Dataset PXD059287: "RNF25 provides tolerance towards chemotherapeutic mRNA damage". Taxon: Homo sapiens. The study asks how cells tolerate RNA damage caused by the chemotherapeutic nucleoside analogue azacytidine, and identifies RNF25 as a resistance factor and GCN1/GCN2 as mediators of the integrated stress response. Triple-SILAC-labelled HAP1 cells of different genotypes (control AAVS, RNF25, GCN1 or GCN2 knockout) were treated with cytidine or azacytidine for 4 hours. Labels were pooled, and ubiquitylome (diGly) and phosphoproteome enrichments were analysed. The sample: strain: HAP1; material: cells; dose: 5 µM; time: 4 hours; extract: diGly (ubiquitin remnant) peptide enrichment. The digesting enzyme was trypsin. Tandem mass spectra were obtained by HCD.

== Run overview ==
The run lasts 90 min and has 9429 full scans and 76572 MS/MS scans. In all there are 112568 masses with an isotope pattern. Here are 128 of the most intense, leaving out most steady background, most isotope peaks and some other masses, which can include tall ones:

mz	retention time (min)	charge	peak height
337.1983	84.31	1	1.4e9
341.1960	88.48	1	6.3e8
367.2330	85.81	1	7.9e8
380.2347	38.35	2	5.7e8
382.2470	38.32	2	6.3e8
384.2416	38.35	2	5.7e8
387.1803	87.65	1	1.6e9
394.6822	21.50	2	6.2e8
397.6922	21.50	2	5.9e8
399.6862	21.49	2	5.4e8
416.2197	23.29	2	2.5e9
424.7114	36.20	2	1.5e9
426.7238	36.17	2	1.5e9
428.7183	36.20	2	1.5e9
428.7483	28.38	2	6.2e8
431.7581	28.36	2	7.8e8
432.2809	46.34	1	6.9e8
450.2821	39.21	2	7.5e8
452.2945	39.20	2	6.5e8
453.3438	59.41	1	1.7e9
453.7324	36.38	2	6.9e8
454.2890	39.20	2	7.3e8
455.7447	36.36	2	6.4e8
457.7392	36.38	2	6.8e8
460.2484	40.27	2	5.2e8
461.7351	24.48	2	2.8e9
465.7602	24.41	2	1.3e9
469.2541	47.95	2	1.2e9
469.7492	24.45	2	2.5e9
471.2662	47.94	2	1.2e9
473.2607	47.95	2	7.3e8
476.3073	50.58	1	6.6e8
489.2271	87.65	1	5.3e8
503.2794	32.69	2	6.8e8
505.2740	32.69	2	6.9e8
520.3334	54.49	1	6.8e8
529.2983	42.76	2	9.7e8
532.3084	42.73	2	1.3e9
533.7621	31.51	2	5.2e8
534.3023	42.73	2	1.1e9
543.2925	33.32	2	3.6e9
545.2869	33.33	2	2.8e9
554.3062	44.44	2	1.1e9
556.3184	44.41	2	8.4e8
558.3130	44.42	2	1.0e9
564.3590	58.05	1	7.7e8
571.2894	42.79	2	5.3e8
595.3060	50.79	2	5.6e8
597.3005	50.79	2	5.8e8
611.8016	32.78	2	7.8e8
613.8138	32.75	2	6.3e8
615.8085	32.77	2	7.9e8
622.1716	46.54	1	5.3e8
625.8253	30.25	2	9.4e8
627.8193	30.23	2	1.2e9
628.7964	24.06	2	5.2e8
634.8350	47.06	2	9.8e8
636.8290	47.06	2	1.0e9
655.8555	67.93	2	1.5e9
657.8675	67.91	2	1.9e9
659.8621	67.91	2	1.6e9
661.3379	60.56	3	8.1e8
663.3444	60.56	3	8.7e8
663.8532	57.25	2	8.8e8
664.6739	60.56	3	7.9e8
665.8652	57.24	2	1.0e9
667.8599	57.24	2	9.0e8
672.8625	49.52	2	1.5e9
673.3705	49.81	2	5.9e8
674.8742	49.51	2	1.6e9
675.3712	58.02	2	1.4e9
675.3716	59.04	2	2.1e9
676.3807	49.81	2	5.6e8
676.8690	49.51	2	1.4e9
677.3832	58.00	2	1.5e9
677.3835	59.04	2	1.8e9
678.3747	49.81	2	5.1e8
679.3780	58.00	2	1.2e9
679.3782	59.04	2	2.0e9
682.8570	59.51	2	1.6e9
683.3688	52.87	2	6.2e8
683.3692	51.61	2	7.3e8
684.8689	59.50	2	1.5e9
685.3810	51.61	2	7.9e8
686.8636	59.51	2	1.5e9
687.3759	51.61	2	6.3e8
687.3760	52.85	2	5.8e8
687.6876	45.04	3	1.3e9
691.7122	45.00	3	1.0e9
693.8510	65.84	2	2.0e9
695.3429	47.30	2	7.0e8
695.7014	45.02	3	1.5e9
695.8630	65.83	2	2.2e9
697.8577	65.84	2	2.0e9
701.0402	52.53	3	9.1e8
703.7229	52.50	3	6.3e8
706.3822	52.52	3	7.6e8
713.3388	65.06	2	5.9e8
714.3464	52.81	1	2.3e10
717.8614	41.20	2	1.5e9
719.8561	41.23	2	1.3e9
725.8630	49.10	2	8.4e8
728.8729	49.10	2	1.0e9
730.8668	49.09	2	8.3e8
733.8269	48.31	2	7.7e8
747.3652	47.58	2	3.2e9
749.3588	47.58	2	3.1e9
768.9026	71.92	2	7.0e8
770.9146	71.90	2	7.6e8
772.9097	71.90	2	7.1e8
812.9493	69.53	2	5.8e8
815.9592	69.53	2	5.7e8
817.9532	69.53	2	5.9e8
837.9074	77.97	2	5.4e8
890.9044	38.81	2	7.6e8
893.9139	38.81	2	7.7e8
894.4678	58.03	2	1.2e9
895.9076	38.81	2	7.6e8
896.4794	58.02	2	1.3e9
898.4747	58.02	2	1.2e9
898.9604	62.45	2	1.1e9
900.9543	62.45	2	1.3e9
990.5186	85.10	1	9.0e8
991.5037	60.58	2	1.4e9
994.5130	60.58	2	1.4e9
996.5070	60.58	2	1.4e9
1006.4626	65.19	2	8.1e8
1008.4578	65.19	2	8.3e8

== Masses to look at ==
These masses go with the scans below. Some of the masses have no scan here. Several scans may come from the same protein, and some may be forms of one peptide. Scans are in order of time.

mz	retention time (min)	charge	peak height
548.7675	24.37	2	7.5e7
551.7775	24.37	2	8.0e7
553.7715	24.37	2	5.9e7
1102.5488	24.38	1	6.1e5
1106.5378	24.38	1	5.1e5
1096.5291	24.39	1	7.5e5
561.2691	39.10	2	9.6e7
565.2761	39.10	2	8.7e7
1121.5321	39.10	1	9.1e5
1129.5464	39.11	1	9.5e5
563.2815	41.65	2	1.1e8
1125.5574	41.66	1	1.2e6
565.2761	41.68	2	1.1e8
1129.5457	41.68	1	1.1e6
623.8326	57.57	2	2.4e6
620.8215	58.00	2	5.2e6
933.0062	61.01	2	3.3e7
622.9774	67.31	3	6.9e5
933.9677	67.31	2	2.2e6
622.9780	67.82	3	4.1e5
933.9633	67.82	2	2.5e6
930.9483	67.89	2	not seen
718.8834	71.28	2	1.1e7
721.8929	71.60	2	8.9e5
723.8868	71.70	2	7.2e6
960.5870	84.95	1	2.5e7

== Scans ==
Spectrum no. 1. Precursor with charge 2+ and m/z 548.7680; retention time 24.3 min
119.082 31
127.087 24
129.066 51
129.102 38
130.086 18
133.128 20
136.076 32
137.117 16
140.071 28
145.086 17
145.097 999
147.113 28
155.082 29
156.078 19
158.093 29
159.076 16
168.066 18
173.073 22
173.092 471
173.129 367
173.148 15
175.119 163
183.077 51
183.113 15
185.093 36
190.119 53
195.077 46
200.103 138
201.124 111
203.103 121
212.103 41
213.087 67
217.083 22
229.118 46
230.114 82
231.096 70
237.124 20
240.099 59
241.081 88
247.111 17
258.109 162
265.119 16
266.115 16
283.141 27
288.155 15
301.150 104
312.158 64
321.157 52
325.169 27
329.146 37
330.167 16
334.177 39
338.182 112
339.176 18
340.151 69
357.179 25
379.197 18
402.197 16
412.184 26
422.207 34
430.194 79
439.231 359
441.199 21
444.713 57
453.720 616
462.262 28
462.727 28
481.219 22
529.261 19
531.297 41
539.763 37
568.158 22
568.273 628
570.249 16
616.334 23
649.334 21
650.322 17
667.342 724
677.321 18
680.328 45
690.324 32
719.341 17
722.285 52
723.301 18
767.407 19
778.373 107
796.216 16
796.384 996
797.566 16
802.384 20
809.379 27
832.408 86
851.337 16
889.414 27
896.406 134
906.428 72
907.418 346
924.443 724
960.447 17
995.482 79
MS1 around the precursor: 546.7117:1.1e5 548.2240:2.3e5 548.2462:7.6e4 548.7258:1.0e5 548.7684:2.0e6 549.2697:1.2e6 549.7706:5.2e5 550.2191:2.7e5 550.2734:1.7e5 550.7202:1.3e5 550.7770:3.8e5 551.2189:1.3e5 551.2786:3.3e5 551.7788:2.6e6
Plausible peptides: {"TAQEVETYR": "99%"}
Protein: Probable ATP-dependent RNA helicase DDX5 (DDX5, P17844)
Fragment annotation: 175.119: y1; 338.182: y2; 439.231: y3; 568.273: y4; 667.342: y5; 334.177: y5++; 796.384: y6; 924.443: y7; 462.727: y7++; 995.482: y8; 173.092: b2; 301.150: b3; 430.194: b4; 529.261: b5; 158.093: y1-NH3; 321.157: y2-NH3; 422.207: y3-NH3; 649.334: y5-H2O; 325.169: y5-H2O++; 778.373: y6-H2O; 906.428: y7-H2O; 907.418: y7-NH3; 453.720: y7-H2O++; 155.082: b2-H2O; 283.141: b3-H2O; 412.184: b4-H2O; 145.097: a2; 402.197: a4; 539.763: prec-H2O++; 200.103: AQ internal; 201.124: EV-CO internal; 203.103: ET-CO internal; 213.087: ET-H2O internal; 229.118: EV internal; 230.114: QE-CO internal; 231.096: ET internal; 237.124: TY-CO internal; 240.099: QE-H2O internal; 258.109: QE internal; 265.119: TY internal; 312.158: VET-H2O internal; 329.146: AQE internal; 330.167: VET internal; 357.179: QEV internal; 136.076: immonium Y

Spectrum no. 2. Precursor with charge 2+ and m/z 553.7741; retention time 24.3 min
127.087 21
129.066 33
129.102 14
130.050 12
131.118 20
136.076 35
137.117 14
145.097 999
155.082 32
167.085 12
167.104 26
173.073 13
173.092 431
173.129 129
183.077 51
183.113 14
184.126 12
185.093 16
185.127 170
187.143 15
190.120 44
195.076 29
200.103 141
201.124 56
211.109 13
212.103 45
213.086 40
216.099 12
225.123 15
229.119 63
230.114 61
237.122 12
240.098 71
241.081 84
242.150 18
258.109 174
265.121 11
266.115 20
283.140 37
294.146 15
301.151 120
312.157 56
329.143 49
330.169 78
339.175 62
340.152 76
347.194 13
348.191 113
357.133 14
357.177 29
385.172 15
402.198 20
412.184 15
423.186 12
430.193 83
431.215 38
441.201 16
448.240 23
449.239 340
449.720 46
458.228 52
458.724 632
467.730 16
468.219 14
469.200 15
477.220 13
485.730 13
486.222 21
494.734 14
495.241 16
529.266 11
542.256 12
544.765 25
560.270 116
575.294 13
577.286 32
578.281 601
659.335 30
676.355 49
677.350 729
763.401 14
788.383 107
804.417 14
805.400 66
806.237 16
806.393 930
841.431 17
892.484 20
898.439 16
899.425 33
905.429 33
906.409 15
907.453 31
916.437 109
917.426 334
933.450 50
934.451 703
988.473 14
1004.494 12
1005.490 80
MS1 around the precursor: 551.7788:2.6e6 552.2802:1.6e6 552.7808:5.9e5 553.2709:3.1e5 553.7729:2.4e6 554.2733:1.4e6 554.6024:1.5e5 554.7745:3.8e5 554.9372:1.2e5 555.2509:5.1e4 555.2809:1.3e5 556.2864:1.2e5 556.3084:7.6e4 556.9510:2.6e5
Compared with scan 1, this peptide measures about 10.01 Da heavier. The peaks in common include scan 1's b2, b3, b4 and b5. Moved by the same mass: scan 1's y1 to 185.127, y2 to 348.191, y3 to 449.239, y4 to 578.281, y5 to 677.350.
Plausible peptides: {"TAQEVETYR(+10)": "99%"}
Protein: Probable ATP-dependent RNA helicase DDX5 (DDX5, P17844)
Fragment annotation: 185.127: y1; 348.191: y2; 449.239: y3; 578.281: y4; 677.350: y5; 339.175: y5++; 806.393: y6; 934.451: y7; 467.730: y7++; 1005.490: y8; 173.092: b2; 301.151: b3; 430.193: b4; 529.266: b5; 560.270: y4-H2O; 659.335: y5-H2O; 330.169: y5-H2O++; 788.383: y6-H2O; 916.437: y7-H2O; 917.426: y7-NH3; 458.724: y7-H2O++; 494.734: y8-NH3++; 155.082: b2-H2O; 283.140: b3-H2O; 412.184: b4-H2O; 145.097: a2; 402.198: a4; 544.765: prec-H2O++; 200.103: AQ internal; 201.124: EV-CO internal; 211.109: EV-H2O internal; 229.119: EV internal; 230.114: QE-CO internal; 240.098: QE-H2O internal; 258.109: QE internal; 357.177: QEV internal; 486.222: QEVE internal; 136.076: immonium Y; 495.241: y8-NH3++ isotope

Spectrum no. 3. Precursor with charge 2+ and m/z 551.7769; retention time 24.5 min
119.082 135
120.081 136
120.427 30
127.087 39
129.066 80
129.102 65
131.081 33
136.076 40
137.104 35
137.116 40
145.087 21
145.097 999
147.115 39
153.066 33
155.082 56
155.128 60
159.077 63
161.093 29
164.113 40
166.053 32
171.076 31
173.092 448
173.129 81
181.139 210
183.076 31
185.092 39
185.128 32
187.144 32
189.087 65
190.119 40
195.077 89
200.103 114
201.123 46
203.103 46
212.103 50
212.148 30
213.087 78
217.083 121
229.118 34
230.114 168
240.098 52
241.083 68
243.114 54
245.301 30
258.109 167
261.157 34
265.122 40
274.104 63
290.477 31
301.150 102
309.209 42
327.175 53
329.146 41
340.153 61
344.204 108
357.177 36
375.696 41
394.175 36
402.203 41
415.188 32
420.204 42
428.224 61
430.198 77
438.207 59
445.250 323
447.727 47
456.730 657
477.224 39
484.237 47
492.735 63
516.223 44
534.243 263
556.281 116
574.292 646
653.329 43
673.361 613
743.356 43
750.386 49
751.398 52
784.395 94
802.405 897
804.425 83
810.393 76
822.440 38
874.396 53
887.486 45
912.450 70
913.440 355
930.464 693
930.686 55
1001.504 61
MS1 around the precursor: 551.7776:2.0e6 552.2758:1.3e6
Relative to scan 1, this peptide measures about 6.02 Da heavier. The peaks in common include that scan's b2, b3 and b4. Shifted by that mass: that scan's y1 to 181.139, y2 to 344.204, y3 to 445.250, y4 to 574.292, y5 to 673.361.
Plausible peptides: {"TAQEVETYR(+6)": "99%"}
Protein: Probable ATP-dependent RNA helicase DDX5 (DDX5, P17844)
Fragment annotation: 181.139: y1; 344.204: y2; 445.250: y3; 574.292: y4; 673.361: y5; 802.405: y6; 930.464: y7; 1001.504: y8; 173.092: b2; 301.150: b3; 430.198: b4; 164.113: y1-NH3; 327.175: y2-NH3; 428.224: y3-NH3; 556.281: y4-H2O; 784.395: y6-H2O; 912.450: y7-H2O; 913.440: y7-NH3; 456.730: y7-H2O++; 492.735: y8-NH3++; 155.082: b2-H2O; 145.097: a2; 200.103: AQ internal; 201.123: EV-CO internal; 229.118: EV internal; 230.114: QE-CO internal; 240.098: QE-H2O internal; 258.109: QE internal; 329.146: AQE internal; 357.177: QEV internal; 136.076: immonium Y

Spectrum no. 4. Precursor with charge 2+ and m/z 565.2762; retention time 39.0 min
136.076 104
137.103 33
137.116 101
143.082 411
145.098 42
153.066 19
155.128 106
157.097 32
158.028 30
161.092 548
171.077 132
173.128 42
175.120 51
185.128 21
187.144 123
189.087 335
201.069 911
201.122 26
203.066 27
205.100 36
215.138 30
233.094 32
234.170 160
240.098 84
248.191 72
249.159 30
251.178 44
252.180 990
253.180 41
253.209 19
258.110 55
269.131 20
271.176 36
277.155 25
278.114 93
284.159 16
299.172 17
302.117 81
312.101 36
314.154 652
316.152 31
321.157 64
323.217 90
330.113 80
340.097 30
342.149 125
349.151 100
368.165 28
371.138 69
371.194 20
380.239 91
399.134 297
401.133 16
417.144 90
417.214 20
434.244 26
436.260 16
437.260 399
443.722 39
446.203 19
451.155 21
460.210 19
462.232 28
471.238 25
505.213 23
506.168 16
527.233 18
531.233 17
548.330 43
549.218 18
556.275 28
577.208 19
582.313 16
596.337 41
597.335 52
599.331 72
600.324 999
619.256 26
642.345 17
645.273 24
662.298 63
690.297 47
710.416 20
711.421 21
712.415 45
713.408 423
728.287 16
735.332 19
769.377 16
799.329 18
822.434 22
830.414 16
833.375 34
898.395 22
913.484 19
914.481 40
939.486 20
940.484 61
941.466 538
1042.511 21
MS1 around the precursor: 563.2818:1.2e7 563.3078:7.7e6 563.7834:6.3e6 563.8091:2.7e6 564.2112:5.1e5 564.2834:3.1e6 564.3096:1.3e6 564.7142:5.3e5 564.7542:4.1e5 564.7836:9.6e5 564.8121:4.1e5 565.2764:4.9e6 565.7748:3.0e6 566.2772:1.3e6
Plausible peptides: {"STC[+125.0477]IYGGAPK[+8.0142]": "90%"}
Protein: Probable ATP-dependent RNA helicase DDX5 (DDX5, P17844) (or a close relative)
Fragment annotation: 155.128: y1; 252.180: y2; 323.217: y3; 380.239: y4; 437.260: y5; 600.324: y6; 713.408: y7; 941.466: y8; 471.238: y8++; 1042.511: y9; 189.087: b2; 417.144: b3; 137.116: y1-H2O; 234.170: y2-H2O; 171.077: b2-H2O; 399.134: b3-H2O; 161.092: a2; 556.275: prec-H2O++; 249.159: IY-CO internal; 277.155: IY internal; 278.114: YGG internal; 302.117: TC[+125.0477]-CO internal; 312.101: TC[+125.0477]-H2O internal; 314.154: C[+125.0477]I-CO internal; 330.113: TC[+125.0477] internal; 342.149: C[+125.0477]I internal; 349.151: YGGA internal; 505.213: C[+125.0477]IY internal; 136.076: immonium Y

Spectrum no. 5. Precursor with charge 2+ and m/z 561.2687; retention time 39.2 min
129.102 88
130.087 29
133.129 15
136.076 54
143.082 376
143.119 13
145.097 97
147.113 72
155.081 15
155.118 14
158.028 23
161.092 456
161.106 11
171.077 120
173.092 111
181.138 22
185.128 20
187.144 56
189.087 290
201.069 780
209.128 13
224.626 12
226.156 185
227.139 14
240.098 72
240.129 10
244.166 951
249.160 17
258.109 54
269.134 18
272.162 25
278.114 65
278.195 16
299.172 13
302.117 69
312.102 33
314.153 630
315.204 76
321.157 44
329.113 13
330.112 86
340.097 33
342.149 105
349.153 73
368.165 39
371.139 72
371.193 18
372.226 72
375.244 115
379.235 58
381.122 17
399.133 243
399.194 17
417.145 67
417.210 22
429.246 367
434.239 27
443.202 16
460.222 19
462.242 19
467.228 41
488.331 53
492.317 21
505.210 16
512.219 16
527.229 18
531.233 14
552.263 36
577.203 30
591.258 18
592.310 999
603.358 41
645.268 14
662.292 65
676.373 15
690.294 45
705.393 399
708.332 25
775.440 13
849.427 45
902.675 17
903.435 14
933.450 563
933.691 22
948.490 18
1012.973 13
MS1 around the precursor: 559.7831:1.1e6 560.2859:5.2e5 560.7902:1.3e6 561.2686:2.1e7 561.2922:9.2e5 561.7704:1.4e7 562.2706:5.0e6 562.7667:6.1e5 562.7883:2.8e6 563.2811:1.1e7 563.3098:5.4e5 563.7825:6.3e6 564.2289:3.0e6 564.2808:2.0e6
Relative to scan 4, this peptide measures about 8.02 Da lighter. Recurring here: that scan's b2 and b3. Shifted by that mass: scan 4's y1 to 147.113, y2 to 244.166, y3 to 315.204, y4 to 372.226, y5 to 429.246.
Plausible peptides: {"STC[+125.0477]IYGGAPK": "90%"}
Protein: Probable ATP-dependent RNA helicase DDX5 (DDX5, P17844) (or a close relative)
Fragment annotation: 147.113: y1; 244.166: y2; 315.204: y3; 372.226: y4; 429.246: y5; 592.310: y6; 705.393: y7; 933.450: y8; 467.228: y8++; 189.087: b2; 417.145: b3; 129.102: y1-H2O; 130.087: y1-NH3; 226.156: y2-H2O; 227.139: y2-NH3; 171.077: b2-H2O; 399.133: b3-H2O; 512.219: b4-H2O; 161.092: a2; 552.263: prec-H2O++; 278.114: YGG internal; 302.117: TC[+125.0477]-CO internal; 312.102: TC[+125.0477]-H2O internal; 314.153: C[+125.0477]I-CO internal; 330.112: TC[+125.0477] internal; 342.149: C[+125.0477]I internal; 349.153: YGGA internal; 505.210: C[+125.0477]IY internal; 136.076: immonium Y

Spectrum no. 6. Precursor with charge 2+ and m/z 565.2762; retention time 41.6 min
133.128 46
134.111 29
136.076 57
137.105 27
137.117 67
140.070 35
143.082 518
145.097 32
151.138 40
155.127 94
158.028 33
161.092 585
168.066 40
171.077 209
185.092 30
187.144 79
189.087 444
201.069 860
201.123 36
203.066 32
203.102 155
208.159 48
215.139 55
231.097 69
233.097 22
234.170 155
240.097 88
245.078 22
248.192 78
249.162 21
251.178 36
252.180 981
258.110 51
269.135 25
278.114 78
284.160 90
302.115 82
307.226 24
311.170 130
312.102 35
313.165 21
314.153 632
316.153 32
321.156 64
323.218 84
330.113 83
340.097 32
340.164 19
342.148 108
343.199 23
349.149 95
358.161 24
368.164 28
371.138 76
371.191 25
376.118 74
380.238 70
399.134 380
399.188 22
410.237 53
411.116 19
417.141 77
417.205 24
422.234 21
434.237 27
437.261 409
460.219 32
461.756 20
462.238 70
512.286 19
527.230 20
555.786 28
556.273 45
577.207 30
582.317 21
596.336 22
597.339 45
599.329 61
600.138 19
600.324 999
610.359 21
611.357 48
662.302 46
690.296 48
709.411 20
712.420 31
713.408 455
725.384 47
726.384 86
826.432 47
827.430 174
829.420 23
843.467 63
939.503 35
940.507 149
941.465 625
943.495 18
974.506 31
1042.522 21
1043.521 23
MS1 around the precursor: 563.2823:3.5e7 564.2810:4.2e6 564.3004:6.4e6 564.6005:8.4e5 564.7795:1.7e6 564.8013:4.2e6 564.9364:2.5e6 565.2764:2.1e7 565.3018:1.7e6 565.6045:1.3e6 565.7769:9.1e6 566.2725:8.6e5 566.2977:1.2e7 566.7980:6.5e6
The same precursor as scan 4, but 3 min later. Shared peaks include scan 4's y2, y3, y4, y5, y6, y7, y8 and y9.
Plausible peptides: {"STC[+125.0477]IYGGAPK[+8.0142]": "90%"}
Protein: Probable ATP-dependent RNA helicase DDX5 (DDX5, P17844) (or a close relative)
Fragment annotation: 155.127: y1; 252.180: y2; 323.218: y3; 380.238: y4; 437.261: y5; 600.324: y6; 713.408: y7; 941.465: y8; 1042.522: y9; 189.087: b2; 417.141: b3; 137.117: y1-H2O; 234.170: y2-H2O; 171.077: b2-H2O; 399.134: b3-H2O; 161.092: a2; 556.273: prec-H2O++; 278.114: YGG internal; 302.115: TC[+125.0477]-CO internal; 312.102: TC[+125.0477]-H2O internal; 314.153: C[+125.0477]I-CO internal; 330.113: TC[+125.0477] internal; 342.148: C[+125.0477]I internal; 349.149: YGGA internal; 136.076: immonium Y; 1043.521: y9 isotope

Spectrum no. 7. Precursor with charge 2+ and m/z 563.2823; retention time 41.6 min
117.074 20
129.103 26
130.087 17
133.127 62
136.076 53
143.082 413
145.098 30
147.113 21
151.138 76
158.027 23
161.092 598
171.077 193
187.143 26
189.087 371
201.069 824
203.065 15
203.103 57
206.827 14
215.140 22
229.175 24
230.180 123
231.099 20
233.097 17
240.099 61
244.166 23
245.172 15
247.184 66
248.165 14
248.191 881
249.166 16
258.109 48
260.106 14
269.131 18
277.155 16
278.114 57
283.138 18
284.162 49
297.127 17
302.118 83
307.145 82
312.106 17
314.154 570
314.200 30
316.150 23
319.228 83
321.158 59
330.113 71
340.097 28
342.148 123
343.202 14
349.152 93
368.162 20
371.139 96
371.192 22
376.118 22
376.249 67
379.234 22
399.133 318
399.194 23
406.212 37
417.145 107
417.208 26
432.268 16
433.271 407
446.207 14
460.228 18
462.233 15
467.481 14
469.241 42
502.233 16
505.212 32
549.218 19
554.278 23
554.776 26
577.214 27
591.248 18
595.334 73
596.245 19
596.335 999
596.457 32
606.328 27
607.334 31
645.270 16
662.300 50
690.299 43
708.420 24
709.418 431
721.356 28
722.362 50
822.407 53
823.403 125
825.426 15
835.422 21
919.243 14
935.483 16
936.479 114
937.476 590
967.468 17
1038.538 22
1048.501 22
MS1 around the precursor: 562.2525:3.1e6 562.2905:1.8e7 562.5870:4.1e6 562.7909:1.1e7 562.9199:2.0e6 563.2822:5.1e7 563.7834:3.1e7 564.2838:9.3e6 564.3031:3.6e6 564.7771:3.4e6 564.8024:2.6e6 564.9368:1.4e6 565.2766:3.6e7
Compared with scan 5, the neutral mass is about 4.03 Da heavier. Recurring here: that scan's b2 and b3. Shifted by that mass: scan 5's y1 to 151.138, y2 to 248.191, y3 to 319.228, y4 to 376.249, y5 to 433.271.
Plausible peptides: {"STC[+125.0477]IYGGAPK[+4.0251]": "90%"}
Protein: Probable ATP-dependent RNA helicase DDX5 (DDX5, P17844) (or a close relative)
Fragment annotation: 151.138: y1; 248.191: y2; 319.228: y3; 376.249: y4; 433.271: y5; 596.335: y6; 709.418: y7; 937.476: y8; 469.241: y8++; 189.087: b2; 417.145: b3; 133.127: y1-H2O; 230.180: y2-H2O; 171.077: b2-H2O; 399.133: b3-H2O; 161.092: a2; 554.278: prec-H2O++; 277.155: IY internal; 278.114: YGG internal; 283.138: GGAP internal; 302.118: TC[+125.0477]-CO internal; 314.154: C[+125.0477]I-CO internal; 330.113: TC[+125.0477] internal; 342.148: C[+125.0477]I internal; 349.152: YGGA internal; 505.212: C[+125.0477]IY internal; 136.076: immonium Y; 554.776: prec-H2O++ isotope

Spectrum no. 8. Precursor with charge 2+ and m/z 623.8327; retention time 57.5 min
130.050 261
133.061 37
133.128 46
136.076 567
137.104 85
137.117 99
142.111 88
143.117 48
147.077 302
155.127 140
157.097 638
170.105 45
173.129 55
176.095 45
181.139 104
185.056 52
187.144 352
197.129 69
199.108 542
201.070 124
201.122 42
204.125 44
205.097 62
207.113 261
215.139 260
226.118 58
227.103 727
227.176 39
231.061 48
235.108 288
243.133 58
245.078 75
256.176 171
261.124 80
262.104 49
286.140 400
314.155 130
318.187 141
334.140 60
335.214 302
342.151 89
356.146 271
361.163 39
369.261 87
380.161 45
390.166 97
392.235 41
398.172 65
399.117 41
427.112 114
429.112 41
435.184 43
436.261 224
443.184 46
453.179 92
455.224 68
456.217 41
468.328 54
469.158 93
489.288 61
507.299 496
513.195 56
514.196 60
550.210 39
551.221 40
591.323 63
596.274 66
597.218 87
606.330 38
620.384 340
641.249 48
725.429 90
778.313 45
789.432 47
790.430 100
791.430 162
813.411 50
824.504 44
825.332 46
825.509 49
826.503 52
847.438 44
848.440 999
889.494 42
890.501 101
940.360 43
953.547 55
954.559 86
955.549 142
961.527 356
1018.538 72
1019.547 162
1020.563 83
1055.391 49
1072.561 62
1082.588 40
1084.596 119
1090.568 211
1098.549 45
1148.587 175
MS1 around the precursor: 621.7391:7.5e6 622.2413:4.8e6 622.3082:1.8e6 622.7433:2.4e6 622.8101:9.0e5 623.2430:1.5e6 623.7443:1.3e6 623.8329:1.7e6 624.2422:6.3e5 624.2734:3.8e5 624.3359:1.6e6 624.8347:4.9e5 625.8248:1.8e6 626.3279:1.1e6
Plausible peptides: {"GVEIC[+125.0477]IATPGR[+6.0201]": "90%"}
Protein: Probable ATP-dependent RNA helicase DDX5 (DDX5, P17844) (or a close relative)
Fragment annotation: 181.139: y1; 335.214: y3; 436.261: y4; 507.299: y5; 620.384: y6; 848.440: y7; 961.527: y8; 1090.568: y9; 157.097: b2; 286.140: b3; 318.187: y3-NH3; 489.288: y5-H2O; 1072.561: y9-H2O

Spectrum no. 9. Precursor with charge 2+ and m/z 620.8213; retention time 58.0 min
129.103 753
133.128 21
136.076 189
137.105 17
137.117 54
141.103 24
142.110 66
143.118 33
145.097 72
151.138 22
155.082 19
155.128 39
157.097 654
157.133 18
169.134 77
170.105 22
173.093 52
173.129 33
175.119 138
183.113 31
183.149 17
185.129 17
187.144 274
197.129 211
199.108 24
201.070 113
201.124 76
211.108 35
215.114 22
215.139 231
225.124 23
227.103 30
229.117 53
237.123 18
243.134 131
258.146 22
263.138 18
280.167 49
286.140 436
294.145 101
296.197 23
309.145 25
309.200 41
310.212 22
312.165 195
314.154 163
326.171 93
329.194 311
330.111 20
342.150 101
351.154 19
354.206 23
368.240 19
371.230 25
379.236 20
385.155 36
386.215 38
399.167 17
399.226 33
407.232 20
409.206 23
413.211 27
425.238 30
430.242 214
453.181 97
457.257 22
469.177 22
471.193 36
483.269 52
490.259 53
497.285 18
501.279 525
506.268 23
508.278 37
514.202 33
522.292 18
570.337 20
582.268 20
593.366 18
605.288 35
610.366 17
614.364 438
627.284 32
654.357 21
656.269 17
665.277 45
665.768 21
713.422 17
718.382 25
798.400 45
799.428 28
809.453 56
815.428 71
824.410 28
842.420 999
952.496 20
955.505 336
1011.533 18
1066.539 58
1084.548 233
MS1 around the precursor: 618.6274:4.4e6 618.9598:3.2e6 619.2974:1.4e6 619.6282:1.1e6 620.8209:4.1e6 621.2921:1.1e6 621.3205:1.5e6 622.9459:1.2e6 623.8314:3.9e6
Relative to scan 8, this peptide measures about 6.02 Da lighter. Recurring here: that scan's b2 and b3. Moved by the same mass: scan 8's y1 to 175.119, y3 to 329.194, y4 to 430.242, y5 to 501.279, y6 to 614.364.
Plausible peptides: {"GVEIC[+125.0477]IATPGR": "90%"}
Protein: Probable ATP-dependent RNA helicase DDX5 (DDX5, P17844) (or a close relative)
Fragment annotation: 175.119: y1; 329.194: y3; 430.242: y4; 501.279: y5; 614.364: y6; 842.420: y7; 955.505: y8; 1084.548: y9; 157.097: b2; 286.140: b3; 399.226: b4; 627.284: b5; 215.114: y2-NH3; 312.165: y3-NH3; 413.211: y4-NH3; 483.269: y5-H2O; 824.410: y7-H2O; 129.103: a2; 258.146: a3; 371.230: a4; 145.097: AT-CO internal; 155.082: PG internal; 157.133: IA-CO internal; 173.093: AT internal; 185.129: IA internal; 199.108: TP internal; 201.124: VE-CO internal; 211.108: VE-H2O internal; 215.139: EI-CO internal; 225.124: EI-H2O internal; 229.117: VE internal; 243.134: EI internal; 314.154: IC[+125.0477]-CO internal; 342.150: IC[+125.0477] internal; 453.181: EIC[+125.0477]-H2O internal; 471.193: EIC[+125.0477] internal

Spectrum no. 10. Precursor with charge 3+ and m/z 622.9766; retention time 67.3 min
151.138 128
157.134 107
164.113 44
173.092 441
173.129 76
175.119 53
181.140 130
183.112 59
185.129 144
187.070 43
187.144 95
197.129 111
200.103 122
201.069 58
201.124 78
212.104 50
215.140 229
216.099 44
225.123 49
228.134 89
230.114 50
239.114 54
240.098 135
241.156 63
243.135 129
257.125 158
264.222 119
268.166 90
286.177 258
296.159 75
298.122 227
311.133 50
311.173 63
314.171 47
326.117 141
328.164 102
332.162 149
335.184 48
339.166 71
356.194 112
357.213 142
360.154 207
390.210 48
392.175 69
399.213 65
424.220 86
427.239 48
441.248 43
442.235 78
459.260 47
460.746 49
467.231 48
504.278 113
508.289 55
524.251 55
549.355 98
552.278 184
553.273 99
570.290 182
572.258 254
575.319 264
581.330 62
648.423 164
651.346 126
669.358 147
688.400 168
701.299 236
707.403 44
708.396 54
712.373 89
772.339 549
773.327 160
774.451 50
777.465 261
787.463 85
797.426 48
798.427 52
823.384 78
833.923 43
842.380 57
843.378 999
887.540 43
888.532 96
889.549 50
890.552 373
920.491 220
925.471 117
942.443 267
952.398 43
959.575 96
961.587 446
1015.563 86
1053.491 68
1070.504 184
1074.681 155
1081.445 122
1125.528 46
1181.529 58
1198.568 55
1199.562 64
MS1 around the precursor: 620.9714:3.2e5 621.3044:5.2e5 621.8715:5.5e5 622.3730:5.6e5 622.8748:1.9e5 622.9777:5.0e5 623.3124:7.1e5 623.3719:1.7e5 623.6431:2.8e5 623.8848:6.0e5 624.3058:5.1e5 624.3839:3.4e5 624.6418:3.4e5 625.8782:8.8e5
Plausible peptides: {"ELAQQVQQVAAEYC[+125.0477]R[+6.0201]": "90%"}
Protein: Probable ATP-dependent RNA helicase DDX5 (DDX5, P17844)
Fragment annotation: 181.140: y1; 572.258: y3; 701.299: y4; 772.339: y5; 843.378: y6; 942.443: y7; 1070.504: y8; 1198.568: y9; 243.135: b2; 314.171: b3; 442.235: b4; 570.290: b5; 669.358: b6; 797.426: b7; 925.471: b8; 164.113: y1-NH3; 392.175: y2-NH3; 1053.491: y8-NH3; 1181.529: y9-NH3; 225.123: b2-H2O; 296.159: b3-H2O; 424.220: b4-H2O; 552.278: b5-H2O; 651.346: b6-H2O; 215.140: a2; 286.177: a3; 328.164: AQQ internal; 356.194: QQV internal; 441.248: LAQQ internal; 1199.562: y9 isotope

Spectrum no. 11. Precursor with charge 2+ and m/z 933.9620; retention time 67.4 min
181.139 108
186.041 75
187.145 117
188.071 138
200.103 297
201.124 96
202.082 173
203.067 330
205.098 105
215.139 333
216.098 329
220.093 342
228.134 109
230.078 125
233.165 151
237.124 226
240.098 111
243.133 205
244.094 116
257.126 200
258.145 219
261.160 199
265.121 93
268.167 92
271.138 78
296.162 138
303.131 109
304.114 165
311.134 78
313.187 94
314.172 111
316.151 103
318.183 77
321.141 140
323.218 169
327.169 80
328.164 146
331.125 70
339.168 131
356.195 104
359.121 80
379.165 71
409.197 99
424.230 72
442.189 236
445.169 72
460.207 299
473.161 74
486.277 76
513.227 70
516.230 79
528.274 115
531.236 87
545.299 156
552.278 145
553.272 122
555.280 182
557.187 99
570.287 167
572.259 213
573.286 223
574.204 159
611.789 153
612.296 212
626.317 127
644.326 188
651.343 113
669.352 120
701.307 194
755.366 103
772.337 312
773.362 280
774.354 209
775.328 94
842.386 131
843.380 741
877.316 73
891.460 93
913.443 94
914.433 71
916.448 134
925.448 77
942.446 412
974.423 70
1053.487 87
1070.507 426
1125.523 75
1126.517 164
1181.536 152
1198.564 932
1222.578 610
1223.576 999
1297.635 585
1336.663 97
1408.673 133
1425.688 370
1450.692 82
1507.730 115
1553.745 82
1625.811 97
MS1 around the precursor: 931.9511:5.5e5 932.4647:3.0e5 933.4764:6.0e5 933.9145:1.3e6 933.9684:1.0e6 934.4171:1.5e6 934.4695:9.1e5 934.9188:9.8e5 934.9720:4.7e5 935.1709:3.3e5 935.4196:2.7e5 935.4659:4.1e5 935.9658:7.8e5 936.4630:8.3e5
Same neutral mass as scan 10, in a different charge state and at about the same time. Recurring here: scan 10's y1, y3, y4, y5, y6, y7, y8 and y9.
Plausible peptides: {"ELAQQVQQVAAEYC[+125.0477]R[+6.0201]": "90%"}
Protein: Probable ATP-dependent RNA helicase DDX5 (DDX5, P17844)
Fragment annotation: 181.139: y1; 409.197: y2; 572.259: y3; 701.307: y4; 772.337: y5; 843.380: y6; 942.446: y7; 1070.507: y8; 1198.564: y9; 1297.635: y10; 1425.688: y11; 1553.745: y12; 243.133: b2; 314.172: b3; 570.287: b5; 669.352: b6; 1053.487: y8-NH3; 1181.536: y9-NH3; 1408.673: y11-NH3; 296.162: b3-H2O; 552.278: b5-H2O; 553.272: b5-NH3; 651.343: b6-H2O; 215.139: a2; 925.448: prec-NH3++; 313.187: LAQ internal; 328.164: AQQ internal; 356.195: QQV internal

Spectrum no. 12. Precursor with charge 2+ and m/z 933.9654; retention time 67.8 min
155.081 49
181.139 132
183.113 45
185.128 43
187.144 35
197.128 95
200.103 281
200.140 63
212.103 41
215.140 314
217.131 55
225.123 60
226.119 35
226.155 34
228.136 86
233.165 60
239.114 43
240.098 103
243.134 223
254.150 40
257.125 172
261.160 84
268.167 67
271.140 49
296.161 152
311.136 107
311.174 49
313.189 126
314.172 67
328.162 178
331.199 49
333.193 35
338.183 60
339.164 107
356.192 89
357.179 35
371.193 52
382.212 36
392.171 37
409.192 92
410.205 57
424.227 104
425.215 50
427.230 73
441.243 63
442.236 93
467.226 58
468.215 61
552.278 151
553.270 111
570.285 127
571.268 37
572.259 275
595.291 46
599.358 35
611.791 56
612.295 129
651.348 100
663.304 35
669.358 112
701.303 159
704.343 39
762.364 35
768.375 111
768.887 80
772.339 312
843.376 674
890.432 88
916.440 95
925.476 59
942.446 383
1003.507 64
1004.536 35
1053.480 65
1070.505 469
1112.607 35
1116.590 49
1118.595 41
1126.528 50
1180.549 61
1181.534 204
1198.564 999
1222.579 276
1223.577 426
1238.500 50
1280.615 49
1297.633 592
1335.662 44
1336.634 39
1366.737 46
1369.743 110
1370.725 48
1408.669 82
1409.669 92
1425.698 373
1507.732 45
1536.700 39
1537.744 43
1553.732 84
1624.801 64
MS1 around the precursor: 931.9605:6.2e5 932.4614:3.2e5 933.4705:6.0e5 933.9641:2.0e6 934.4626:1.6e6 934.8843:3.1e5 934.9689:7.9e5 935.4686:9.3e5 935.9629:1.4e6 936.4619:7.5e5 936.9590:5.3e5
The same precursor as scan 11 and at about the same time. The peaks in common include scan 11's y4, y5, y6, y7, y8, y9, y10 and y11.
Plausible peptides: {"ELAQQVQQVAAEYC[+125.0477]R[+6.0201]": "90%"}
Protein: Probable ATP-dependent RNA helicase DDX5 (DDX5, P17844)
Fragment annotation: 181.139: y1; 572.259: y3; 701.303: y4; 772.339: y5; 843.376: y6; 942.446: y7; 1070.505: y8; 1198.564: y9; 1297.633: y10; 1425.698: y11; 1624.801: y13; 243.134: b2; 314.172: b3; 570.285: b5; 669.358: b6; 925.476: b8; 392.171: y2-NH3; 1053.480: y8-NH3; 1180.549: y9-H2O; 1181.534: y9-NH3; 1280.615: y10-NH3; 1408.669: y11-NH3; 704.343: y11-H2O++; 768.375: y12-H2O++; 225.123: b2-H2O; 296.161: b3-H2O; 552.278: b5-H2O; 651.348: b6-H2O; 215.140: a2; 185.128: LA internal; 200.103: AQ internal; 200.140: QV-CO internal; 228.136: QV internal; 257.125: QQ internal; 313.189: LAQ internal; 328.162: AQQ internal; 356.192: QQV internal; 371.193: VAAE internal; 427.230: AQQV internal; 441.243: LAQQ internal; 1409.669: y11-NH3 isotope

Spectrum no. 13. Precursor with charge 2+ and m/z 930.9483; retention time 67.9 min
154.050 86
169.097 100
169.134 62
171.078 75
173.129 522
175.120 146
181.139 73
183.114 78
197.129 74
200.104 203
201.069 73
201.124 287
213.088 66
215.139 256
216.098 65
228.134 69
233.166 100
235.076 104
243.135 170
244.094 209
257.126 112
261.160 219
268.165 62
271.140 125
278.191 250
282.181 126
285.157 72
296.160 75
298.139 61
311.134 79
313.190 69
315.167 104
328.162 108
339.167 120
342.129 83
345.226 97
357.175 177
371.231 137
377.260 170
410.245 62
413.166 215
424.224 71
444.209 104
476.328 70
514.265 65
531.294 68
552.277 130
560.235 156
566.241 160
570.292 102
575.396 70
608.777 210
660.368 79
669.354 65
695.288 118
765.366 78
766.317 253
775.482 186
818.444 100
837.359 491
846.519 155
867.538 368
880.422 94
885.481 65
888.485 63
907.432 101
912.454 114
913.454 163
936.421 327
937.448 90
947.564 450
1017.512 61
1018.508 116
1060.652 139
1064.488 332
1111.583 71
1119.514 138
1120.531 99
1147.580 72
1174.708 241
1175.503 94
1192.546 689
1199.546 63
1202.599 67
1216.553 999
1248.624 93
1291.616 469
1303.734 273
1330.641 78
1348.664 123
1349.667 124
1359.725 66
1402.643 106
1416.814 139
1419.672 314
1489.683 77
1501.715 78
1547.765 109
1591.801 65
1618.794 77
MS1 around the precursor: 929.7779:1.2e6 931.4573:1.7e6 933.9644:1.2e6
Compared with scan 10, this peptide measures about 6.03 Da lighter. Recurring here: that scan's b2, b5 and b6. Moved by the same mass: that scan's y1 to 175.120, y3 to 566.241, y4 to 695.288, y5 to 766.317, y6 to 837.359.
Plausible peptides: {"ELAQQVQQVAAEYC[+125.0477]R": "90%"}
Protein: Probable ATP-dependent RNA helicase DDX5 (DDX5, P17844)
Fragment annotation: 175.120: y1; 566.241: y3; 695.288: y4; 766.317: y5; 837.359: y6; 936.421: y7; 1064.488: y8; 1192.546: y9; 1291.616: y10; 1419.672: y11; 243.135: b2; 570.292: b5; 669.354: b6; 1402.643: y11-NH3; 765.366: y12-H2O++; 296.160: b3-H2O; 424.224: b4-H2O; 552.277: b5-H2O; 215.139: a2; 313.190: LAQ internal; 328.162: AQQ internal

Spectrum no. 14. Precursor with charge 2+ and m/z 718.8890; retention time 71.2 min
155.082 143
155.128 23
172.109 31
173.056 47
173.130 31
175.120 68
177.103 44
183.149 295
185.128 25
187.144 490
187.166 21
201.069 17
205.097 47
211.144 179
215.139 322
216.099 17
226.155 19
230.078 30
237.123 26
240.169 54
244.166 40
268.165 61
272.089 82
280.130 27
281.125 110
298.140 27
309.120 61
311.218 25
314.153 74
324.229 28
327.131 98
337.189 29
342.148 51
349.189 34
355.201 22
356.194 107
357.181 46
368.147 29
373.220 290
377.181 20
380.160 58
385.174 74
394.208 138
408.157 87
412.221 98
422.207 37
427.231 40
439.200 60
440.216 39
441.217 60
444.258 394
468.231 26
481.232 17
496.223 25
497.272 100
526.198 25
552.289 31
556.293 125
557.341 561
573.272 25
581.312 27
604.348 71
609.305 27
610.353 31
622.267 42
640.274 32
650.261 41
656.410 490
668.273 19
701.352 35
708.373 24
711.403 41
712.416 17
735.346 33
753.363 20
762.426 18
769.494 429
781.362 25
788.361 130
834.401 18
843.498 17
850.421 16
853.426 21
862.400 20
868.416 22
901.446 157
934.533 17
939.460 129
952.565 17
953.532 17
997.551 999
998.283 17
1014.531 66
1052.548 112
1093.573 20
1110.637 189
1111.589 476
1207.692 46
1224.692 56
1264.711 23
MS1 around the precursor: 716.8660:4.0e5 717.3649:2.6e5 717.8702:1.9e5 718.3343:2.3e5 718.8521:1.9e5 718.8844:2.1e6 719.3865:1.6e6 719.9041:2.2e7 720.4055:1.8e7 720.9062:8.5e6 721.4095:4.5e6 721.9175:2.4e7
Plausible peptides: {"GDGPIC[+125.0477]LVLAPTR": "90%"}
Protein: Probable ATP-dependent RNA helicase DDX5 (DDX5, P17844) (or a close relative)
Fragment annotation: 175.120: y1; 373.220: y3; 444.258: y4; 557.341: y5; 656.410: y6; 769.494: y7; 997.551: y8; 1110.637: y9; 1207.692: y10; 604.348: y10++; 1264.711: y11; 173.056: b2; 230.078: b3; 327.131: b4; 440.216: b5; 668.273: b6; 781.362: b7; 356.194: y3-NH3; 427.231: y4-NH3; 309.120: b4-H2O; 422.207: b5-H2O; 650.261: b6-H2O; 412.221: a5; 640.274: a6; 753.363: a7; 155.082: GP internal; 183.149: PI-CO internal; 185.128: LA internal; 211.144: PI internal; 268.165: GPI internal; 314.153: IC[+125.0477]-CO internal; 342.148: IC[+125.0477] internal; 439.200: PIC[+125.0477] internal; 441.217: C[+125.0477]LV internal; 496.223: GPIC[+125.0477] internal; 552.289: PIC[+125.0477]L internal

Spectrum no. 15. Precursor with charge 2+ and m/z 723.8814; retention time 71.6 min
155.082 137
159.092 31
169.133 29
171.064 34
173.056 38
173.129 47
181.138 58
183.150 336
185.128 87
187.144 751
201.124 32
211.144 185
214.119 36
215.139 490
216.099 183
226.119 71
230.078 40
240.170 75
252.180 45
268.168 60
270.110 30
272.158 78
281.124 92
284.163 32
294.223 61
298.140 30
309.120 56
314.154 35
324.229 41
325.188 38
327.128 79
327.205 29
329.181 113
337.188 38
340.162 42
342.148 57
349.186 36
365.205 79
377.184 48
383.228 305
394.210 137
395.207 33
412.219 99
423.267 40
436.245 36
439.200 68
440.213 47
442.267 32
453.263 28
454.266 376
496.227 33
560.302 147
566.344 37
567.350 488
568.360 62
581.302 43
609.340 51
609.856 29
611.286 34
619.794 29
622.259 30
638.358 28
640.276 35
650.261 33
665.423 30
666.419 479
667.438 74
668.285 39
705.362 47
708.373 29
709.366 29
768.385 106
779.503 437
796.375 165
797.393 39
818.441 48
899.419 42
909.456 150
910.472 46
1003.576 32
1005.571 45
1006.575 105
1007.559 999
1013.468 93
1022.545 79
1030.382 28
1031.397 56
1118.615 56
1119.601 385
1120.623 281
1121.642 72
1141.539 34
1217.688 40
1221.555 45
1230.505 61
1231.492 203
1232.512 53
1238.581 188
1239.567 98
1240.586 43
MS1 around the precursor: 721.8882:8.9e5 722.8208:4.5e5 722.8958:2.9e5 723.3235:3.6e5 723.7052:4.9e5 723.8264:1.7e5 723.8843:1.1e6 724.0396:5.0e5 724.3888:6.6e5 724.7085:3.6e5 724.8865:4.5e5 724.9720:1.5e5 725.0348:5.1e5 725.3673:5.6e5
Against scan 14, the neutral mass is about 9.98 Da heavier. Recurring here: scan 14's b2, b3, b4 and b5. Shifted by that mass: scan 14's y10 to 1217.688.
Plausible peptides: {"GDGPIC[+125.0477]LVLAPTR[+10.0083]": "90%"}
Protein: Probable ATP-dependent RNA helicase DDX5 (DDX5, P17844) (or a close relative)
Fragment annotation: 185.128: y1; 383.228: y3; 454.266: y4; 567.350: y5; 666.419: y6; 779.503: y7; 1007.559: y8; 1217.688: y10; 173.056: b2; 230.078: b3; 327.128: b4; 440.213: b5; 268.168: y2-H2O; 309.120: b4-H2O; 650.261: b6-H2O; 412.219: a5; 270.110: DGP internal; 439.200: PIC[+125.0477] internal; 496.227: GPIC[+125.0477] internal

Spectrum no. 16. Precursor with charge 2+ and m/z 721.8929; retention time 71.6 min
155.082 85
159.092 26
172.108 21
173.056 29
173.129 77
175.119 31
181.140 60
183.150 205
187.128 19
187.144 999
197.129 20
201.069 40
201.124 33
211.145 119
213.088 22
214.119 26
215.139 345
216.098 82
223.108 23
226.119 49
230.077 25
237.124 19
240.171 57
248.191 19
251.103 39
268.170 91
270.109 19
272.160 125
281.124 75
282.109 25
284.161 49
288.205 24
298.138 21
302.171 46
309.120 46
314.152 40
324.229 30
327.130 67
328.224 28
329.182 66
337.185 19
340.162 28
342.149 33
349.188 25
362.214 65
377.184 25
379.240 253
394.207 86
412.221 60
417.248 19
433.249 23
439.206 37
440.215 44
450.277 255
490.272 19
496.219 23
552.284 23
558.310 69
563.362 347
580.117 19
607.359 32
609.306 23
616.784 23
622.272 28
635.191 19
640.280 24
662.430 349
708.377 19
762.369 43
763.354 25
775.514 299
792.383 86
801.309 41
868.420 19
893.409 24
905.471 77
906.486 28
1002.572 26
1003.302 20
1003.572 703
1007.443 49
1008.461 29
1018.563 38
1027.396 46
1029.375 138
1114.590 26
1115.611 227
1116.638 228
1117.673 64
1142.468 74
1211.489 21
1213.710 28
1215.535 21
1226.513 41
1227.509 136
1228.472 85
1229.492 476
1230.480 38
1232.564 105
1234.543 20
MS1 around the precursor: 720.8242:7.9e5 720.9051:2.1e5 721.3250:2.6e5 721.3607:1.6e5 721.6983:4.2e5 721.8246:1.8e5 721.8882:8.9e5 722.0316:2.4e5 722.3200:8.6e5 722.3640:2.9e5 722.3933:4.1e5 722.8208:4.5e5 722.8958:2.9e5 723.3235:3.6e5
Against scan 14, this peptide measures about 6.01 Da heavier. The peaks in common include scan 14's b2, b3, b4 and b5. Shifted by that mass: that scan's y4 to 450.277, y5 to 563.362, y6 to 662.430, y7 to 775.514, y8 to 1003.572.
Plausible peptides: {"GDGPIC[+125.0477]LVLAPTR[+6.0201]": "90%"}
Protein: Probable ATP-dependent RNA helicase DDX5 (DDX5, P17844) (or a close relative)
Fragment annotation: 181.140: y1; 379.240: y3; 450.277: y4; 563.362: y5; 662.430: y6; 775.514: y7; 1003.572: y8; 1213.710: y10; 607.359: y10++; 173.056: b2; 230.077: b3; 327.130: b4; 440.215: b5; 362.214: y3-NH3; 433.249: y4-NH3; 309.120: b4-H2O; 412.221: a5; 270.109: DGP internal; 496.219: GPIC[+125.0477] internal; 552.284: PIC[+125.0477]L internal

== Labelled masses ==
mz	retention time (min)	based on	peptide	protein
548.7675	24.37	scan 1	TAQEVETYR	DDX5
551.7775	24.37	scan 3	TAQEVETYR(+6)	DDX5
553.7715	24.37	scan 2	TAQEVETYR(+10)	DDX5
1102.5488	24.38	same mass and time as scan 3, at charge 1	TAQEVETYR(+6)	DDX5
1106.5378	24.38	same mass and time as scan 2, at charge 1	TAQEVETYR(+10)	DDX5
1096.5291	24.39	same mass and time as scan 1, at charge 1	TAQEVETYR	DDX5
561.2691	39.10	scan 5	STC[+125.0477]IYGGAPK	DDX5 (or a close relative)
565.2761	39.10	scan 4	STC[+125.0477]IYGGAPK[+8.0142]	DDX5 (or a close relative)
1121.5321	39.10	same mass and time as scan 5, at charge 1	STC[+125.0477]IYGGAPK	DDX5 (or a close relative)
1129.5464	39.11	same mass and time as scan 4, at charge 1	STC[+125.0477]IYGGAPK[+8.0142]	DDX5 (or a close relative)
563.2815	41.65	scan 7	STC[+125.0477]IYGGAPK[+4.0251]	DDX5 (or a close relative)
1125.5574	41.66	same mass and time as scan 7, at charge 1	STC[+125.0477]IYGGAPK[+4.0251]	DDX5 (or a close relative)
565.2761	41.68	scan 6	STC[+125.0477]IYGGAPK[+8.0142]	DDX5 (or a close relative)
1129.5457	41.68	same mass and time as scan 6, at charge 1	STC[+125.0477]IYGGAPK[+8.0142]	DDX5 (or a close relative)
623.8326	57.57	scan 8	GVEIC[+125.0477]IATPGR[+6.0201]	DDX5 (or a close relative)
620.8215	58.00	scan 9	GVEIC[+125.0477]IATPGR	DDX5 (or a close relative)
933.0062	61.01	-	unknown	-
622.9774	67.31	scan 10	ELAQQVQQVAAEYC[+125.0477]R[+6.0201]	DDX5
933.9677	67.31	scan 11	ELAQQVQQVAAEYC[+125.0477]R[+6.0201]	DDX5
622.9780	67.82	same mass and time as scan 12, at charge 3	ELAQQVQQVAAEYC[+125.0477]R[+6.0201]	DDX5
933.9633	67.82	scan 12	ELAQQVQQVAAEYC[+125.0477]R[+6.0201]	DDX5
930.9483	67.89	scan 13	ELAQQVQQVAAEYC[+125.0477]R	DDX5
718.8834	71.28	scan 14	GDGPIC[+125.0477]LVLAPTR	DDX5 (or a close relative)
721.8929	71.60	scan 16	GDGPIC[+125.0477]LVLAPTR[+6.0201]	DDX5 (or a close relative)
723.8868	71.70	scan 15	GDGPIC[+125.0477]LVLAPTR[+10.0083]	DDX5 (or a close relative)
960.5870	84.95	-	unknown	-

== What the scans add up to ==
- Scans 1, 2, 3, 4, 5, 6, 7, 8, 9, 10, 11, 12, 13, 14, 15 and 16: 5 peptides of Probable ATP-dependent RNA helicase DDX5 (DDX5, P17844). These scans cover residues 69-77, 165-192, 198-207 and 217-227 of its 614 residues. 3 of the peptides could also come from a close relative.